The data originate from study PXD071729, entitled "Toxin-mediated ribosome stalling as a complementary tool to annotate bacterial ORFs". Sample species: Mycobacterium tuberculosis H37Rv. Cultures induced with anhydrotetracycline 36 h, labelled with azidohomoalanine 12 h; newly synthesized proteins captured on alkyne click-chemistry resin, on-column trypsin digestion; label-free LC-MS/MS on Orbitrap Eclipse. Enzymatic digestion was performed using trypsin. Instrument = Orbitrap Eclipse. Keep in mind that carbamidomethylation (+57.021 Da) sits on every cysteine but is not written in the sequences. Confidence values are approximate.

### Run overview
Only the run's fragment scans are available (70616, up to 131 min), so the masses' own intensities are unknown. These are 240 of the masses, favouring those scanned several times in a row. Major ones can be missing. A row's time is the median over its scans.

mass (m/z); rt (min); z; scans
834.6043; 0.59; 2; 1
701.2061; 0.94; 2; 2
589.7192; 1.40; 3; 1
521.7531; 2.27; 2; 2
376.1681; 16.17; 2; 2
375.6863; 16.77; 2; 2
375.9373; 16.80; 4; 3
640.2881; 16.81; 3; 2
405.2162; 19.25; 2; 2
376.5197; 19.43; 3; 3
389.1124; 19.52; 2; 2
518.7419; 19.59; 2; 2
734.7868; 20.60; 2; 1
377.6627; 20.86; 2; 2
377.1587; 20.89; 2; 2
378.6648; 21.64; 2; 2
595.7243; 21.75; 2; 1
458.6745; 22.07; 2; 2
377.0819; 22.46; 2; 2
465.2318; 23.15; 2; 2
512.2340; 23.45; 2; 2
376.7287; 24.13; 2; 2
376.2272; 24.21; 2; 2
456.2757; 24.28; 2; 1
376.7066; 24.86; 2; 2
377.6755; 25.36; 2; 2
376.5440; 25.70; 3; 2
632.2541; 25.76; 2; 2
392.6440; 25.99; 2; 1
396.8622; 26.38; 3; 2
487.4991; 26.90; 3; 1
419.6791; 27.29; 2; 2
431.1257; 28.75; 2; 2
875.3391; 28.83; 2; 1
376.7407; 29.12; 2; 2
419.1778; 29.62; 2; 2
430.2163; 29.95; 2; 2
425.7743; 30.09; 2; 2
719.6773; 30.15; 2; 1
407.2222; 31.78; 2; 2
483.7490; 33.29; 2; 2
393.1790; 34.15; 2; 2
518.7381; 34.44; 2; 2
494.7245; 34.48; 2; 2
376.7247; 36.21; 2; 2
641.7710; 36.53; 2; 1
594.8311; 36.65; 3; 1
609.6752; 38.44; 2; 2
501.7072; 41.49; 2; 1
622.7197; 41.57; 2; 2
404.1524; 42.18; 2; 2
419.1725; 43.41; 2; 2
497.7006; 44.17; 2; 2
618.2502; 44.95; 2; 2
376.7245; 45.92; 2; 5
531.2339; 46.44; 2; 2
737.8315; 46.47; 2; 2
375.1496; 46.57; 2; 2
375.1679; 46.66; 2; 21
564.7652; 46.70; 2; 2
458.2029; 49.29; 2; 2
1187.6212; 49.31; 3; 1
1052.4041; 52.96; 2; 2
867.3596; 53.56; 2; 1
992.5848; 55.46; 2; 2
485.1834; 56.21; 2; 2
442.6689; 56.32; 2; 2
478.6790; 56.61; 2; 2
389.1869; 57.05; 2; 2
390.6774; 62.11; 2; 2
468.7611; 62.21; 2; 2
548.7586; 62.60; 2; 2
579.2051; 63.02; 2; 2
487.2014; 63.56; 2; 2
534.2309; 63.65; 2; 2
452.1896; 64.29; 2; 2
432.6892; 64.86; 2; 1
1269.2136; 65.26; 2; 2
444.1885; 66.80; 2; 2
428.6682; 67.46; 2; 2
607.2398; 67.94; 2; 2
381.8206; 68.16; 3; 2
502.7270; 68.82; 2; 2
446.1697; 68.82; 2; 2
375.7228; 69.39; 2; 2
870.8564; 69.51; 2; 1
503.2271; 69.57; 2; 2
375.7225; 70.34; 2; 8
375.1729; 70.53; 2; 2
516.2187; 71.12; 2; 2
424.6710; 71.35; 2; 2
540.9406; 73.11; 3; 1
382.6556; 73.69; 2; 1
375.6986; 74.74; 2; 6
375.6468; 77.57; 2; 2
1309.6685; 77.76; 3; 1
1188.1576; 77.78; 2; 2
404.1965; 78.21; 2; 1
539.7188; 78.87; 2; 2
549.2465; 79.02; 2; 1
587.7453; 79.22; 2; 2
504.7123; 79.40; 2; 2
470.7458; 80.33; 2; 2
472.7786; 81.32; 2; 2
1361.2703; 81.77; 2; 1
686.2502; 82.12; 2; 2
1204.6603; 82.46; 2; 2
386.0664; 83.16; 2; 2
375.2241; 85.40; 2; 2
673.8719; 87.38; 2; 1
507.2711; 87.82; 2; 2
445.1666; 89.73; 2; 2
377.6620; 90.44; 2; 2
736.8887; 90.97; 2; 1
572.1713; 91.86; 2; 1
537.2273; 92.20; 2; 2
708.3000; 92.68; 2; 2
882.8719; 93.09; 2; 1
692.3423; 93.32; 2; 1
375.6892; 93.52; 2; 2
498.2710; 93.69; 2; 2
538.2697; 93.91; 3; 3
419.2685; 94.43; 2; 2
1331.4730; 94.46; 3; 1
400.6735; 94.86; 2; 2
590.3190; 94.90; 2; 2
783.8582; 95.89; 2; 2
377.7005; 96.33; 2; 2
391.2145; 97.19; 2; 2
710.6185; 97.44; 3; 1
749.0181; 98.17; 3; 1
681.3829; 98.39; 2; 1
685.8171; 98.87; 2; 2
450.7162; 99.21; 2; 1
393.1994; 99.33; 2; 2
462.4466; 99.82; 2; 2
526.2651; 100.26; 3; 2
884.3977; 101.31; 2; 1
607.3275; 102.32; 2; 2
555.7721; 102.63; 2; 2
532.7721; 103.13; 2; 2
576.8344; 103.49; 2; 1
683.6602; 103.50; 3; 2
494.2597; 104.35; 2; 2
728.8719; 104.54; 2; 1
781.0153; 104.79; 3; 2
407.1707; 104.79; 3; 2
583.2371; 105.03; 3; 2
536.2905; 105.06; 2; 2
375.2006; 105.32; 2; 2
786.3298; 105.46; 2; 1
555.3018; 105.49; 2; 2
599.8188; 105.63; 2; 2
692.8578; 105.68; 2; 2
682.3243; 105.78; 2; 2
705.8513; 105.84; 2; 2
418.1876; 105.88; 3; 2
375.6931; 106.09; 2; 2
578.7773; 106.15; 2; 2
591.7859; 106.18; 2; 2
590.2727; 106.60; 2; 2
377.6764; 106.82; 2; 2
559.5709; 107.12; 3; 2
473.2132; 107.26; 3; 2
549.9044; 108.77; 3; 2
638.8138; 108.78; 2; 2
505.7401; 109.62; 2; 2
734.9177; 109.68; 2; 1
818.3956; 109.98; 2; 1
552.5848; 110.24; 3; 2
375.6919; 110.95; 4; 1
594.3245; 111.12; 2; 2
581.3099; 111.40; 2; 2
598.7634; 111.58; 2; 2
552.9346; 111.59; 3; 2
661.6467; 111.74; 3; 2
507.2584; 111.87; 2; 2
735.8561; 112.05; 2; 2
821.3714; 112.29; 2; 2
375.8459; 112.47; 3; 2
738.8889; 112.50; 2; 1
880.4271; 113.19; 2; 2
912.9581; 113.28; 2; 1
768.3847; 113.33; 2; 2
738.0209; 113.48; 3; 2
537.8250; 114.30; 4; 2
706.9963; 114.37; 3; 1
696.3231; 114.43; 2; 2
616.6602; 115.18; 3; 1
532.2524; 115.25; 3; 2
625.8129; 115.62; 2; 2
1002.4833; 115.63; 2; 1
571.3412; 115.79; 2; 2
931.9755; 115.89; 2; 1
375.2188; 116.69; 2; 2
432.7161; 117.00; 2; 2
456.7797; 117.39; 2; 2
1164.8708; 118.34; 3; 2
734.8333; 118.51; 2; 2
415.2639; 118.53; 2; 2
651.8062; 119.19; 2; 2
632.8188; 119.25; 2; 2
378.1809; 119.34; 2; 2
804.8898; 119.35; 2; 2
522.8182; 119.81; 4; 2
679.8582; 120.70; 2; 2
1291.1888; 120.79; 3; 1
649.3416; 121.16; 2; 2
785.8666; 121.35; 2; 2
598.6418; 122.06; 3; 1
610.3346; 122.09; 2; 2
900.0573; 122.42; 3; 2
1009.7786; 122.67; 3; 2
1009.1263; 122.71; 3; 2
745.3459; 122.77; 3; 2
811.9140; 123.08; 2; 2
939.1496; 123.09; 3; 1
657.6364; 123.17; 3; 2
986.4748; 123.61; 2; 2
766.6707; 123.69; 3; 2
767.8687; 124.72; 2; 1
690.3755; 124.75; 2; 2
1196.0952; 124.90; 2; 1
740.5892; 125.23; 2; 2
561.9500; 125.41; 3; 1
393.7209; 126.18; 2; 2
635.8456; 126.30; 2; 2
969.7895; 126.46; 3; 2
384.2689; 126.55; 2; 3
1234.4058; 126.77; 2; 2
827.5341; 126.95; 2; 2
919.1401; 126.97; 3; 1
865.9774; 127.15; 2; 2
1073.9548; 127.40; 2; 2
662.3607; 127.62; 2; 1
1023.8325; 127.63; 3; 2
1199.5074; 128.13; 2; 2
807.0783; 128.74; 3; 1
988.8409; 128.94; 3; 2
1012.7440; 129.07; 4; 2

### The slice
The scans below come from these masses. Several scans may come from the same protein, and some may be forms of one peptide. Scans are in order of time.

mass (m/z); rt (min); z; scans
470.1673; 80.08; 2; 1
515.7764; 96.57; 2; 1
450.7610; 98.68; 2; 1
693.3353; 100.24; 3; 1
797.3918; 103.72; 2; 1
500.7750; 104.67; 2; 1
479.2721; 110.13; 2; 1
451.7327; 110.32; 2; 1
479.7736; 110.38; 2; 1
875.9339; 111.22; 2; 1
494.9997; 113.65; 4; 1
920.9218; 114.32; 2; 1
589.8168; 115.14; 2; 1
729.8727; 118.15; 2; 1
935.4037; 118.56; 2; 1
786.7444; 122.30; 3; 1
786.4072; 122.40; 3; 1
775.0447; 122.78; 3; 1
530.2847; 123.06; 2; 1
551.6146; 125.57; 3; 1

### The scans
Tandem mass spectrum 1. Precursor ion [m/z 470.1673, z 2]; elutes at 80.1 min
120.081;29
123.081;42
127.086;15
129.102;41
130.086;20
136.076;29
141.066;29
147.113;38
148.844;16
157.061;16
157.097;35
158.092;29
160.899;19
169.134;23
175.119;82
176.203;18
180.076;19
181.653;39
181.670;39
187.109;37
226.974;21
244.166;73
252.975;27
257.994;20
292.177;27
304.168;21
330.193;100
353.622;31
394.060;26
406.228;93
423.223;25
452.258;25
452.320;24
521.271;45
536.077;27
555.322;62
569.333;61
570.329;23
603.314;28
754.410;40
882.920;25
Marked peaks: none made
Proposed peptide: no peptide assigned

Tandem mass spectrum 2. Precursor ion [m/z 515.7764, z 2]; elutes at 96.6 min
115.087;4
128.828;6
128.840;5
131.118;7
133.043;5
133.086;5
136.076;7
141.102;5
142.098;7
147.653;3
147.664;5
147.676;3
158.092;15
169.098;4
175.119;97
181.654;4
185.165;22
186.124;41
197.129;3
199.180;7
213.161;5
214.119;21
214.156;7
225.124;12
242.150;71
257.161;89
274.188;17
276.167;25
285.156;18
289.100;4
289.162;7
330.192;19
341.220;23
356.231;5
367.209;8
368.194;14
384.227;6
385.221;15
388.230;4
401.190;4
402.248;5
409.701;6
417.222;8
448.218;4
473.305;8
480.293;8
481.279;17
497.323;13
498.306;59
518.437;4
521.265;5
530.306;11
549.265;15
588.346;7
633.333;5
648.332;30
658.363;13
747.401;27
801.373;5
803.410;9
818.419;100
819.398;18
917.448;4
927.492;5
Marked peaks: 175.119 y1+ +R, 289.162 y2+ +N, 417.222 y3+ +Q, 530.306 y4+ +I, 658.363 y5+ +Q, 409.701 y6++ +C, 213.161 b2+ +LV, 158.092 y1-NH3+, 801.373 y6-NH3+, 401.190 y6-NH3++, 185.165 a2+, 133.043 imm C(cam)
Proposed peptide: LVCQIQNR (prob. 99%)
Source protein: Nitronate monooxygenase (Rv0021c, P71591)

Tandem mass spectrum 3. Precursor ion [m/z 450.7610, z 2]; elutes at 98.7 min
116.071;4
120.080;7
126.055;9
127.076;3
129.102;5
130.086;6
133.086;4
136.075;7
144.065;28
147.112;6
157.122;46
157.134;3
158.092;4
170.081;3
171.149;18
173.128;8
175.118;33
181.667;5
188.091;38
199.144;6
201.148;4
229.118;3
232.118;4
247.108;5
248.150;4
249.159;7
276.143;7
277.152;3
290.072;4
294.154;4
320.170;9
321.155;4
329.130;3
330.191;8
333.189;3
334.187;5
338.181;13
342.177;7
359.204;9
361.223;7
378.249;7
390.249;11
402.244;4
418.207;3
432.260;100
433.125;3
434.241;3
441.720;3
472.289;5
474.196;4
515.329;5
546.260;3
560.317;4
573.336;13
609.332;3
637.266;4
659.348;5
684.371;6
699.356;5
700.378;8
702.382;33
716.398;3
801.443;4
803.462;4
Marked peaks: 175.118 y1+ +R, 359.204 y3+ +PS, 472.289 y4+ +I, 573.336 y5+ +T, 702.382 y6+ +E, 801.443 y7+ +V, 199.144 b2+ +VV, 158.092 y1-NH3+, 342.177 y3-NH3+, 684.371 y6-H2O+, 171.149 a2+
Proposed peptide: VVETIPSR (prob. 99%)
Source protein: Sulfate adenylyltransferase subunit 2 (cysD, P9WIK1)

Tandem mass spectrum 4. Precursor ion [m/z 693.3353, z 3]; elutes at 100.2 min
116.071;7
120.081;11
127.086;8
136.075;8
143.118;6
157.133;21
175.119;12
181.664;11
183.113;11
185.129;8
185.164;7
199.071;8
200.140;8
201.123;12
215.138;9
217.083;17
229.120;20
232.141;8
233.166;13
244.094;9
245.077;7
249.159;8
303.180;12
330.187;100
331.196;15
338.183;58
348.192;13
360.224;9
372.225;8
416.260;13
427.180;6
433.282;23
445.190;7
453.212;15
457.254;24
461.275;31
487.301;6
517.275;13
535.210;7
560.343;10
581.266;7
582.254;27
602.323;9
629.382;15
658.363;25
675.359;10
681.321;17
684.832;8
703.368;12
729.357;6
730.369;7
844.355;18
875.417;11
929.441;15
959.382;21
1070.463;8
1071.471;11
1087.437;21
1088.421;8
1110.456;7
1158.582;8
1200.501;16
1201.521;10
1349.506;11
Marked peaks: none made
Proposed peptide: unassigned

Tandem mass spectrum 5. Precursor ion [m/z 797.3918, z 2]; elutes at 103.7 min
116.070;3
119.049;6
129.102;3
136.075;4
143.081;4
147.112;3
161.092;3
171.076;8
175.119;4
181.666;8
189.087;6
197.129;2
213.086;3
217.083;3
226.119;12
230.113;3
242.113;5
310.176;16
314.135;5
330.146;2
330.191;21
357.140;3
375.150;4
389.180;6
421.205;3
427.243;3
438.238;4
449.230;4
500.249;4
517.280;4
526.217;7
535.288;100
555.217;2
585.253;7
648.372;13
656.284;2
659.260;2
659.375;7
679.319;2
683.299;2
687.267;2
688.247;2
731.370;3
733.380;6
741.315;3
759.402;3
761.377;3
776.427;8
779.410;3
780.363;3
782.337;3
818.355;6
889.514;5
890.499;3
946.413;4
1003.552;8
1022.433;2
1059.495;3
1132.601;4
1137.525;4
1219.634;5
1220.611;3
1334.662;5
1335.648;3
Marked peaks: 147.112 y1+ +K, 310.176 y2+ +Y, 438.238 y3+ +Q, 535.288 y4+ +P, 648.372 y5+ +I, 776.427 y6+ +Q, 889.514 y7+ +L, 1003.552 y8+ +N, 1132.601 y9+ +E, 1219.634 y10+ +S, 1334.662 y11+ +D, 189.087 b2+ +ST, 375.150 b4+ +AD, 818.355 b8+, 946.413 b9+ +Q, 1059.495 b10+ +I, 129.102 y1-H2O+, 421.205 y3-NH3+, 517.280 y4-H2O+, 759.402 y6-NH3+, 171.076 b2-H2O+, 242.113 b3-H2O+, 357.140 b4-H2O+, 687.267 b7-H2O+, 688.247 b7-NH3+, 161.092 a2+, 217.083 internal SE, 226.119 internal PQ, 389.180 internal PQY, 136.075 imm Y
Proposed peptide: STADSENLQIPQYK (prob. 99%)
Source protein: Possible conserved exported protein (Rv0309, O07236)

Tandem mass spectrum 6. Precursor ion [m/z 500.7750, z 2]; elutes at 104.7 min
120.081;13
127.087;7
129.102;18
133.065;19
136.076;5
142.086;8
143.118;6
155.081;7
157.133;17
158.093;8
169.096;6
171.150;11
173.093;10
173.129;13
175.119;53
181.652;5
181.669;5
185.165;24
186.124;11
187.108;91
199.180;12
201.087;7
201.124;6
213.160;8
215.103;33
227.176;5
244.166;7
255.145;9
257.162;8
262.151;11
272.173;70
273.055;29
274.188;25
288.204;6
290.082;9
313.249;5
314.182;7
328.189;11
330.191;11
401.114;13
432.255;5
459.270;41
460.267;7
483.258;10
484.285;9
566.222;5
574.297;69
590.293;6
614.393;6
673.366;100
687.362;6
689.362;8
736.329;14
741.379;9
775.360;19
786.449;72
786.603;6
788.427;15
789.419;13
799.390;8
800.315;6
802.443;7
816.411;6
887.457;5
Marked peaks: 175.119 y1+ +R, 274.188 y2+ +V, 459.270 y4+ +NA, 574.297 y5+ +D, 673.366 y6+ +V, 786.449 y7+ +I, 215.103 b2+ +DV, 328.189 b3+ +I, 158.093 y1-NH3+, 257.162 y2-NH3+, 187.108 a2+, 185.165 internal VI-CO, 213.160 internal VI
Proposed peptide: DVIVDNAVR (prob. 99%)
Source protein: Probable lipase/esterase LipG (lipG, P96935)

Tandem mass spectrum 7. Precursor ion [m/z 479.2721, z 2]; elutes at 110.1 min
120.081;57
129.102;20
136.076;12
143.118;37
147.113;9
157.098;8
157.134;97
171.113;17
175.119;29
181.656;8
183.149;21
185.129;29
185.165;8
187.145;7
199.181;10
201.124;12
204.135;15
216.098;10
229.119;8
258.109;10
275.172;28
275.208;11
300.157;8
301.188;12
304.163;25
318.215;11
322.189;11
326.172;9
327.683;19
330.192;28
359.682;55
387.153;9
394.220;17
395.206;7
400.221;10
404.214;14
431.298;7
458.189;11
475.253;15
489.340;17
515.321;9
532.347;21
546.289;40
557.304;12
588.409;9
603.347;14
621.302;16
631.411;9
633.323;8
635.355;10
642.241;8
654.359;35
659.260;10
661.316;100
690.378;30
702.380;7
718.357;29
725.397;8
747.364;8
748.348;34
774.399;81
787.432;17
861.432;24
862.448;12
Marked peaks: 175.119 y1+ +R, 603.347 y5+, 690.378 y6+ +S, 787.432 y7+ +P, 394.220 y7++, 171.113 b2+ +GI, 143.118 a2+
Proposed peptide: GIPSSEVIR (prob. 90%)
Source protein: Serine protease (Rv1043c, P96358)
Another precursor seems to contribute: ALIDAAEAGK/2 at m/z 479.76, with 147.113 y1+, 185.129 b2+, 204.135 y2+, 275.172 y3+, 404.214 y4+, 475.253 y5+, 546.289 y6+, 661.316 y7+, 774.399 y8+

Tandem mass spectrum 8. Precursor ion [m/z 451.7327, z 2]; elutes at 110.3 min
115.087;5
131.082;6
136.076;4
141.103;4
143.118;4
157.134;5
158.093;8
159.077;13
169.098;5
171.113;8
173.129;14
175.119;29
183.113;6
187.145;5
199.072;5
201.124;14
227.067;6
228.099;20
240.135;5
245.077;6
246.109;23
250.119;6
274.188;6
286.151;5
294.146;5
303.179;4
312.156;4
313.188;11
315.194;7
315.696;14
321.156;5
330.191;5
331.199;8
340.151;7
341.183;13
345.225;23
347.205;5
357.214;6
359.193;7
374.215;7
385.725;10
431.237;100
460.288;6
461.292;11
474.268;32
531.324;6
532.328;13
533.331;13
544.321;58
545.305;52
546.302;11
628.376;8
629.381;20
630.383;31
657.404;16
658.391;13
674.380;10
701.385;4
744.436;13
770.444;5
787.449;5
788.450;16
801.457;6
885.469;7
Marked peaks: 175.119 y1+ +R, 345.225 y3+ +GL, 474.268 y4+ +E, 545.305 y5+ +A, 658.391 y6+ +L, 245.077 b2+ +ED, 158.093 y1-NH3+, 227.067 b2-H2O+, 340.151 b3-H2O+
Proposed peptide: EDLAEGLR (prob. 99%)
Source protein: ESX-5 secretion system protein EccA5 (eccA5, P9WPI1)
Another precursor seems to contribute: TGSLIGAAGR/2 at m/z 451.76, with 159.077 b2+, 246.109 b3+, 303.179 y3+, 359.193 b4+, 374.215 y4+, 431.237 y5+, 544.321 y6+, 657.404 y7+, 744.436 y8+, 801.457 y9+

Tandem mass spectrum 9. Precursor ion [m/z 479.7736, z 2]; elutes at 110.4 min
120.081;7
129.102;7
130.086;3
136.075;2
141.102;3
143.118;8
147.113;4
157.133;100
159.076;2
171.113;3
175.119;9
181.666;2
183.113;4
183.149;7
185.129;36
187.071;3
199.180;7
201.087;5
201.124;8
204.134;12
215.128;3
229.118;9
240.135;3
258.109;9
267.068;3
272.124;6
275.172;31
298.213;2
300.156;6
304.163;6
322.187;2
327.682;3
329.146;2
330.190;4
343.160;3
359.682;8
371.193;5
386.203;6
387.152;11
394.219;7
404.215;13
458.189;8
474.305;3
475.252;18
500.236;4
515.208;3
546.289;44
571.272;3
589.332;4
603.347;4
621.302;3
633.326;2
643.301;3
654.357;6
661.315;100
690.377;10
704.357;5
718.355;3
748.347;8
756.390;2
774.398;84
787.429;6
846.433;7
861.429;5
Marked peaks: 175.119 y1+ +R, 603.347 y5+, 690.377 y6+ +S, 787.429 y7+ +P, 394.219 y7++, 171.113 b2+ +GI, 571.272 b6+, 143.118 a2+
Proposed peptide: GIPSSEVIR at M+1 (prob. 70%); or RLREEAGK (prob. 10%); or anything else (prob. 20%)
Source protein: Serine protease (Rv1043c, P96358), if the peptide is right

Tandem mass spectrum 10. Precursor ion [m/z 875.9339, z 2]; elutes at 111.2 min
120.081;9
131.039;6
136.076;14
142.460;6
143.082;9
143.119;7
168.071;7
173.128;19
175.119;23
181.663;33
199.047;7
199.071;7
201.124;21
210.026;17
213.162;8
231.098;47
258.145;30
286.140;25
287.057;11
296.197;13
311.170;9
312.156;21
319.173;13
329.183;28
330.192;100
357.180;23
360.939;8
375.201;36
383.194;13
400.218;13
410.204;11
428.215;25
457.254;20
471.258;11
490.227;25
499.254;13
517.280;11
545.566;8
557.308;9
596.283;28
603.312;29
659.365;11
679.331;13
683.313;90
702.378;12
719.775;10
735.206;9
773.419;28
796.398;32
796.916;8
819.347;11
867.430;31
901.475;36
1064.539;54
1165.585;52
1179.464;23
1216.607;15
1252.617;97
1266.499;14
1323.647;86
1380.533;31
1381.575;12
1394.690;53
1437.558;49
Marked peaks: 175.119 y1+ +R, 375.201 y3+ +AE, 490.227 y4+ +D, 603.312 y5+ +I, 702.378 y6+ +V, 773.419 y7+ +A, 901.475 y8+ +Q, 1064.539 y9+ +Y, 1165.585 y10+ +T, 1252.617 y11+ +S, 1323.647 y12+ +A, 1394.690 y13+ +A, 286.140 b3+ +N(+0.98)GL, 357.180 b4+ +A, 428.215 b5+ +A, 499.254 b6+ +A, 410.204 b5-H2O+, 258.145 a3+, 329.183 a4+, 400.218 a5+, 471.258 a6+, 867.430 p-NH3++, 143.082 internal AA, 213.162 internal VI, 136.076 imm Y
Proposed peptide: N(+0.98)GLAAASTYQAVIDAER (prob. 98%)
Source protein: Steroid C26-monooxygenase (cyp142, P9WPL5)

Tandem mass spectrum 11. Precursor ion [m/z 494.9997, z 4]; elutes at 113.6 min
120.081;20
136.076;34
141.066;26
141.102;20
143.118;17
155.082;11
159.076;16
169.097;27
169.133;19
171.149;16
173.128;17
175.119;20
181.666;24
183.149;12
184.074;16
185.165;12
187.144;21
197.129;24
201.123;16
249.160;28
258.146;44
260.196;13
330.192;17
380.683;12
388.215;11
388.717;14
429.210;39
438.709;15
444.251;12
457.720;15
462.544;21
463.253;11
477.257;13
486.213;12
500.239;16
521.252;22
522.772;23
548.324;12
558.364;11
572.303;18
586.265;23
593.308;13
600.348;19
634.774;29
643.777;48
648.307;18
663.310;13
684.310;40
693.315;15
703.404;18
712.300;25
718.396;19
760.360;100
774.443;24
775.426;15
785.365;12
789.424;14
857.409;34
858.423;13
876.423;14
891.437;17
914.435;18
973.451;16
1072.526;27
Marked peaks: none made
Proposed peptide: no confident match

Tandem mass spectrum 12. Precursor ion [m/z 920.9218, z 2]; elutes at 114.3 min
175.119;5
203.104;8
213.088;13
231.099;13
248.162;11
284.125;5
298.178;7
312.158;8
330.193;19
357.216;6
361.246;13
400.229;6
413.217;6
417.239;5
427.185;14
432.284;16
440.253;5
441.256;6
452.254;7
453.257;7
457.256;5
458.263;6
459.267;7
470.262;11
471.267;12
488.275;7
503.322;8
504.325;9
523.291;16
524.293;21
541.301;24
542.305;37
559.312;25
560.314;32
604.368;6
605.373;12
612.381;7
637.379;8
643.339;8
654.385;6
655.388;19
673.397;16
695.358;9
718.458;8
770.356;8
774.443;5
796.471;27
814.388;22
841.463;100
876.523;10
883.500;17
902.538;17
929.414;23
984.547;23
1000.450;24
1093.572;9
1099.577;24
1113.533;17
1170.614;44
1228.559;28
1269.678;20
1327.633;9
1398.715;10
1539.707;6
Marked peaks: 175.119 y1+ +R, 814.388 y7+, 929.414 y8+ +D, 1000.450 y9+ +A, 1113.533 y10+ +L, 1228.559 y11+ +D, 1327.633 y12+ +V, 1539.707 y14+ +PD, 770.356 y14++, 231.099 b2+ +TE, 213.088 b2-H2O+, 284.125 b3-H2O+, 203.104 a2+
Proposed peptide: TEAPDVDLADGNFYASR (prob. 99%)
Source protein: Steroid C26-monooxygenase (cyp142, P9WPL5)
Another precursor seems to contribute: GGSLQEVADTSPSPVGAIR/2 at m/z 920.98, with 612.381 y6+, 796.471 y8+, 883.500 y9+, 984.547 y10+, 1099.577 y11+, 1170.614 y12+, 1269.678 y13+, 1398.715 y14+

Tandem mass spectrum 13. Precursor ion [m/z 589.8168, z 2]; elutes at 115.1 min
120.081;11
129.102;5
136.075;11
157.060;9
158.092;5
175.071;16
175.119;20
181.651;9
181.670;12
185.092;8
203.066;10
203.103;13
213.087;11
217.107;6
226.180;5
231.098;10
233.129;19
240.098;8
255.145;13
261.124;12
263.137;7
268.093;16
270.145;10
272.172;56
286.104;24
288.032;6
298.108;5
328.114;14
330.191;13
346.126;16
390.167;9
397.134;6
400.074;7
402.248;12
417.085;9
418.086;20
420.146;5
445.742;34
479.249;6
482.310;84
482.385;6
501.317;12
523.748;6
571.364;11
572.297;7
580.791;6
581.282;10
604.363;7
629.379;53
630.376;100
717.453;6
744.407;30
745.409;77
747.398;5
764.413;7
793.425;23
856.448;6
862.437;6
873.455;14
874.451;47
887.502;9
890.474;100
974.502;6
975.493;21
Marked peaks: 175.119 y1+ +R, 402.248 y4+ +GVA, 501.317 y5+ +V, 793.425 y7+ +YE, 890.474 y8+ +P, 445.742 y8++, 175.071 b2+ +SS, 158.092 y1-NH3+, 873.455 y8-NH3+, 157.060 b2-H2O+, 270.145 b3-H2O+, 390.167 internal PYE, 136.075 imm Y, 874.451 y8-NH3+ 13C
Proposed peptide: SSIPYEVGVAR at M+1 (prob. 90%)
Source protein: Probable soluble pyridine nucleotide transhydrogenase (sthA, P9WHH5)

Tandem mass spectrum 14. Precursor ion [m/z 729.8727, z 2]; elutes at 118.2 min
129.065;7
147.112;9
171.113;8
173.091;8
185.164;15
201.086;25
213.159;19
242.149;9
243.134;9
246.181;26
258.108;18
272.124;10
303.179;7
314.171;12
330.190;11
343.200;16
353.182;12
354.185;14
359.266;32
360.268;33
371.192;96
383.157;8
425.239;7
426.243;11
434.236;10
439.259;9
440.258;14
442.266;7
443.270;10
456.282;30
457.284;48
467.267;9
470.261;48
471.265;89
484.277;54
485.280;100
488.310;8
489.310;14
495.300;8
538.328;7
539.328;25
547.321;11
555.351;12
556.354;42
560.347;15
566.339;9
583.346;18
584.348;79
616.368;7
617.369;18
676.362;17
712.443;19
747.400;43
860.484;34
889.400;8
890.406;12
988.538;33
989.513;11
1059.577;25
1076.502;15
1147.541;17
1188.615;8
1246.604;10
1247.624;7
Marked peaks: 303.179 y3+ +AGR, 890.406 y8+, 1076.502 y10+ +SV, 1147.541 y11+ +A, 1246.604 y12+ +V, 213.159 b2+ +LV, 185.164 a2+
Proposed peptide: LVVASVQ(+0.98)DDIDAGR (prob. 30%); or anything else (prob. 70%)
Source protein: Sulfate adenylyltransferase subunit 2 (cysD, P9WIK1), if the peptide is right

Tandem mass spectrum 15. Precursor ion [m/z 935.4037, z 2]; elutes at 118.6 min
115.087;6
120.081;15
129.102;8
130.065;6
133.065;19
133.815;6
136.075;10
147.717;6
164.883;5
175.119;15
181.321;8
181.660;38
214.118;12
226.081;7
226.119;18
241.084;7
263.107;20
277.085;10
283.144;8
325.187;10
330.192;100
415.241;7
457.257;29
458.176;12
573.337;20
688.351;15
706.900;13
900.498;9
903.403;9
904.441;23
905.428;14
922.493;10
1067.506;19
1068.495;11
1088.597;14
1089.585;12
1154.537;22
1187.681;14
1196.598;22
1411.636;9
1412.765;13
Marked peaks: 175.119 y1+ +R, 573.337 y5+, 904.441 y8+ +SED, 1067.506 y9+ +Y, 1154.537 y10+ +S, 1411.636 y12+ +EQ, 458.176 b3+ +FYM(+15.99), 283.144 a2+, 120.081 imm F, 136.075 imm Y
Proposed peptide: FYM(+15.99)EQSYSEDGDLIR at M+1 (prob. 99%)
Source protein: ESX-5 secretion system protein EccA5 (eccA5, P9WPI1)

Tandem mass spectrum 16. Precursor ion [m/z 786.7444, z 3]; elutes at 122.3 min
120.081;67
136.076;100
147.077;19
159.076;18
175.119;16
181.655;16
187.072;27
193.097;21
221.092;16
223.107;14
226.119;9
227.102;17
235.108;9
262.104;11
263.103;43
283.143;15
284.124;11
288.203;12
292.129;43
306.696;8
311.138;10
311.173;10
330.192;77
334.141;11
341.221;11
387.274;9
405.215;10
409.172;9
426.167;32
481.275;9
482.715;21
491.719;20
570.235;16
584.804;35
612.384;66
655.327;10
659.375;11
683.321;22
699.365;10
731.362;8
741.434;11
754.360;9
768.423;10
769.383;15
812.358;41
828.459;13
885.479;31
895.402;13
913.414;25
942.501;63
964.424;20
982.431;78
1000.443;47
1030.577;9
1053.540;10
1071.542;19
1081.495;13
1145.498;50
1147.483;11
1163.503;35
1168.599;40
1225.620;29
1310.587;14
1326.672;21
Marked peaks: 175.119 y1+ +R, 288.203 y2+ +L, 387.274 y3+ +V, 612.384 y5+ +PQ, 306.696 y5++, 741.434 y6+ +E, 828.459 y7+ +S, 885.479 y8+ +G, 942.501 y9+ +G, 1071.542 y10+ +E, 1168.599 y11+ +P, 584.804 y11++, 1225.620 y12+ +G, 1326.672 y13+ +T, 221.092 b2+ +GY, 292.129 b3+ +A, 405.215 b4+ +I, 1053.540 y10-H2O+, 655.327 y13-NH3++, 193.097 a2+, 284.124 internal GPE, 341.221 internal IVQ, 136.076 imm Y
Proposed peptide: GYAIVQTVAQTGPEGGSEPQVLR at M+1 (prob. 99%)
Source protein: Exodeoxyribonuclease 7 large subunit (xseA, P9WF31)

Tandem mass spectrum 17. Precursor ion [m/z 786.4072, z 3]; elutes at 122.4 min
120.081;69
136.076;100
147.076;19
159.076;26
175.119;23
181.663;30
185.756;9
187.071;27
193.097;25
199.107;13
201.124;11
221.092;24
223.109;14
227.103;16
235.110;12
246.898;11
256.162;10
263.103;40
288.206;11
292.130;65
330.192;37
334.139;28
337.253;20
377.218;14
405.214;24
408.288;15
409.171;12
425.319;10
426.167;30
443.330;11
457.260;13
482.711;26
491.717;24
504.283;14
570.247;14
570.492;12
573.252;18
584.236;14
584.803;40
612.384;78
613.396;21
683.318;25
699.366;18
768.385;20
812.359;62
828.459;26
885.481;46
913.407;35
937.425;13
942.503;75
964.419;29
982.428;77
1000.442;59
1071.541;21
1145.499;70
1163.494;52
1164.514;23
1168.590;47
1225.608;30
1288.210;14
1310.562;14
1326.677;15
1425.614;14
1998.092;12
Marked peaks: 175.119 y1+ +R, 288.206 y2+ +L, 612.384 y5+ +PQV, 828.459 y7+ +SE, 885.481 y8+ +G, 942.503 y9+ +G, 1071.541 y10+ +E, 1168.590 y11+ +P, 584.803 y11++, 1225.608 y12+ +G, 1326.677 y13+ +T, 221.092 b2+ +GY, 292.130 b3+ +A, 405.214 b4+ +I, 504.283 b5+ +V, 193.097 a2+, 377.218 a4+, 136.076 imm Y
Proposed peptide: GYAIVQTVAQTGPEGGSEPQVLR (prob. 99%)
Source protein: Exodeoxyribonuclease 7 large subunit (xseA, P9WF31)
Another precursor seems to contribute: AVHDM(+15.99)LETSYFDAG/2 at m/z 786.34, with 147.076 y2+, 409.171 y4+, 683.318 b6+, 812.359 b7+, 913.407 b8+, 1000.442 b9+

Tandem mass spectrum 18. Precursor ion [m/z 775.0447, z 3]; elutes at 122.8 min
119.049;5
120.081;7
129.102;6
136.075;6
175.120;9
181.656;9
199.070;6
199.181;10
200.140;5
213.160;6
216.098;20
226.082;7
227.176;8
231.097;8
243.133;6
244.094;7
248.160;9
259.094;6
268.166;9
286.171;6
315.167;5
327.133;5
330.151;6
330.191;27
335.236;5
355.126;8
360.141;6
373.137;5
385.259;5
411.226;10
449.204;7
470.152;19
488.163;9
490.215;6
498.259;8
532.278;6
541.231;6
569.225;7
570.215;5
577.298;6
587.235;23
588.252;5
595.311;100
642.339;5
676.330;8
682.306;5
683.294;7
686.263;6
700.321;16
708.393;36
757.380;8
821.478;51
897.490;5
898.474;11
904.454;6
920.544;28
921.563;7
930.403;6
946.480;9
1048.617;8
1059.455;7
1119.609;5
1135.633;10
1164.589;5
Marked peaks: 248.160 y2+ +TK, 411.226 y3+ +Y, 498.259 y4+ +S, 595.311 y5+ +P, 708.393 y6+ +L, 821.478 y7+ +L, 920.544 y8+ +V, 1048.617 y9+ +Q, 1135.633 y10+ +S, 244.094 b2+ +EN, 373.137 b3+ +E, 488.163 b4+ +D, 587.235 b5+ +V, 700.321 b6+ +I, 930.403 b8+ +TE, 1059.455 b9+ +E, 129.102 y1-H2O+, 577.298 y5-H2O+, 226.082 b2-H2O+, 355.126 b3-H2O+, 470.152 b4-H2O+, 569.225 b5-H2O+, 570.215 b5-NH3+, 682.306 b6-H2O+, 683.294 b6-NH3+, 216.098 a2+, 199.181 internal LL-CO, 213.160 internal VI, 227.176 internal LL, 231.097 internal TE, 259.094 internal EE, 315.167 internal SQV, 360.141 internal TEE, 449.204 internal PSYT, 136.075 imm Y
Proposed peptide: ENEDVITEEESQVLLPSYTK (prob. 99%)
Source protein: ESX-5 secretion system protein EccA5 (eccA5, P9WPI1)

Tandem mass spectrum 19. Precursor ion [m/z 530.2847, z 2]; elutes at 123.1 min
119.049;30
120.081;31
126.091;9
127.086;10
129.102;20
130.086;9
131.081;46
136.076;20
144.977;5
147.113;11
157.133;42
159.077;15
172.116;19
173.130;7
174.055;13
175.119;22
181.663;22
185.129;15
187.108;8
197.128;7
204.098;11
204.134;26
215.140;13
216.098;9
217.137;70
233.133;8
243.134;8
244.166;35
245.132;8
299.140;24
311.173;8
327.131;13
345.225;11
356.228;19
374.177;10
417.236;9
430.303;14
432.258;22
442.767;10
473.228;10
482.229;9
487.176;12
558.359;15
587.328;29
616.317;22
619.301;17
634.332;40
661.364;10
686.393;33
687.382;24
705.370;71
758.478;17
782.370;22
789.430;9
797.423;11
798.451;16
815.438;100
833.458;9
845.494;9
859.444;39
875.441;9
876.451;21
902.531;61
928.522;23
Marked peaks: 175.119 y1+ +R, 345.225 y3+ +GL, 587.328 y5+ +NQ, 686.393 y6+ +V, 815.438 y7+ +E, 928.522 y8+ +L, 245.132 b2+ +ML, 374.177 b3+ +E, 797.423 y7-H2O+, 217.137 a2+
Proposed peptide: MLEVNQGLR (prob. 99%)
Source protein: ESX-5 secretion system protein EccA5 (eccA5, P9WPI1)

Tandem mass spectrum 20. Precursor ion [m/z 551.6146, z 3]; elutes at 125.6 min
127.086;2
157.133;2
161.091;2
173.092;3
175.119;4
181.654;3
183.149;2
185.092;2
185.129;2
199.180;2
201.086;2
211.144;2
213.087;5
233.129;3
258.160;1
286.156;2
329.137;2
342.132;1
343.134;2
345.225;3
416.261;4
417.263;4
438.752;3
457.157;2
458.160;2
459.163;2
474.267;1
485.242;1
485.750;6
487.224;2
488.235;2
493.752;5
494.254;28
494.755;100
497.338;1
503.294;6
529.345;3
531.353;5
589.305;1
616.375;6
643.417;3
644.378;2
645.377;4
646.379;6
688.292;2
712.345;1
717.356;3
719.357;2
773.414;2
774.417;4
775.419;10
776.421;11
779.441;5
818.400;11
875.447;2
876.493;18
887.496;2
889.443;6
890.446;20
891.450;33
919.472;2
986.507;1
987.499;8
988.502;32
Marked peaks: 175.119 y1+ +R, 416.261 y3+ +QL, 503.294 y4+ +S, 616.375 y5+ +L, 779.441 y6+ +Y, 876.493 y7+ +P, 438.752 y7++, 474.267 y8++ +A, 201.086 b2+ +AE, 688.292 b7-H2O+, 173.092 a2+
Proposed peptide: AEGITM(+15.99)SAPYLSQLR (prob. 90%)
Source protein: Nucleoid-associated protein EspR (espR, P9WJB7)

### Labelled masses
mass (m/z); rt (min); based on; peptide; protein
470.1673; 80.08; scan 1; unlabelled; -
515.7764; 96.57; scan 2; LVCQIQNR; Nitronate monooxygenase (P71591)
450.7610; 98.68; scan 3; VVETIPSR; cysD
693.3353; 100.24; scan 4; unlabelled; -
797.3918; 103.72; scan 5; STADSENLQIPQYK; Possible conserved exported protein (O07236)
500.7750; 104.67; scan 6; DVIVDNAVR; lipG
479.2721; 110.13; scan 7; GIPSSEVIR; Serine protease (P96358)
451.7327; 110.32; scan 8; EDLAEGLR; eccA5
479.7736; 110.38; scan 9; GIPSSEVIR at M+1 (uncertain); Serine protease (P96358), if the peptide is right
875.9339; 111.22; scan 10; N(+0.98)GLAAASTYQAVIDAER; cyp142
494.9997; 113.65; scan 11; unlabelled; -
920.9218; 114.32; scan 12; TEAPDVDLADGNFYASR; cyp142
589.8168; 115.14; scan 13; SSIPYEVGVAR at M+1; sthA
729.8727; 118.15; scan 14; LVVASVQ(+0.98)DDIDAGR (only a guess); cysD, if the peptide is right
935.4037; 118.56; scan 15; FYM(+15.99)EQSYSEDGDLIR at M+1; eccA5
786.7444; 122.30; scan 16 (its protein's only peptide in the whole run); GYAIVQTVAQTGPEGGSEPQVLR at M+1; xseA (rests on one peptide)
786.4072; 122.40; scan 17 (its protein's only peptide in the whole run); GYAIVQTVAQTGPEGGSEPQVLR; xseA (rests on one peptide)
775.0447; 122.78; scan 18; ENEDVITEEESQVLLPSYTK; eccA5
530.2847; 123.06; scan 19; MLEVNQGLR; eccA5
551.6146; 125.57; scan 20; AEGITM(+15.99)SAPYLSQLR; espR

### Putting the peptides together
- Scans 8, 15, 18 and 19: 4 peptides of ESX-5 secretion system protein EccA5 (eccA5, P9WPI1). These scans cover residues 469-477, 504-538 and 594-601 of its 610 residues.
- Scans 10 and 12: 2 peptides of Steroid C26-monooxygenase (cyp142, P9WPL5). These scans cover residues 2-18 and 38-54 of its 398 residues.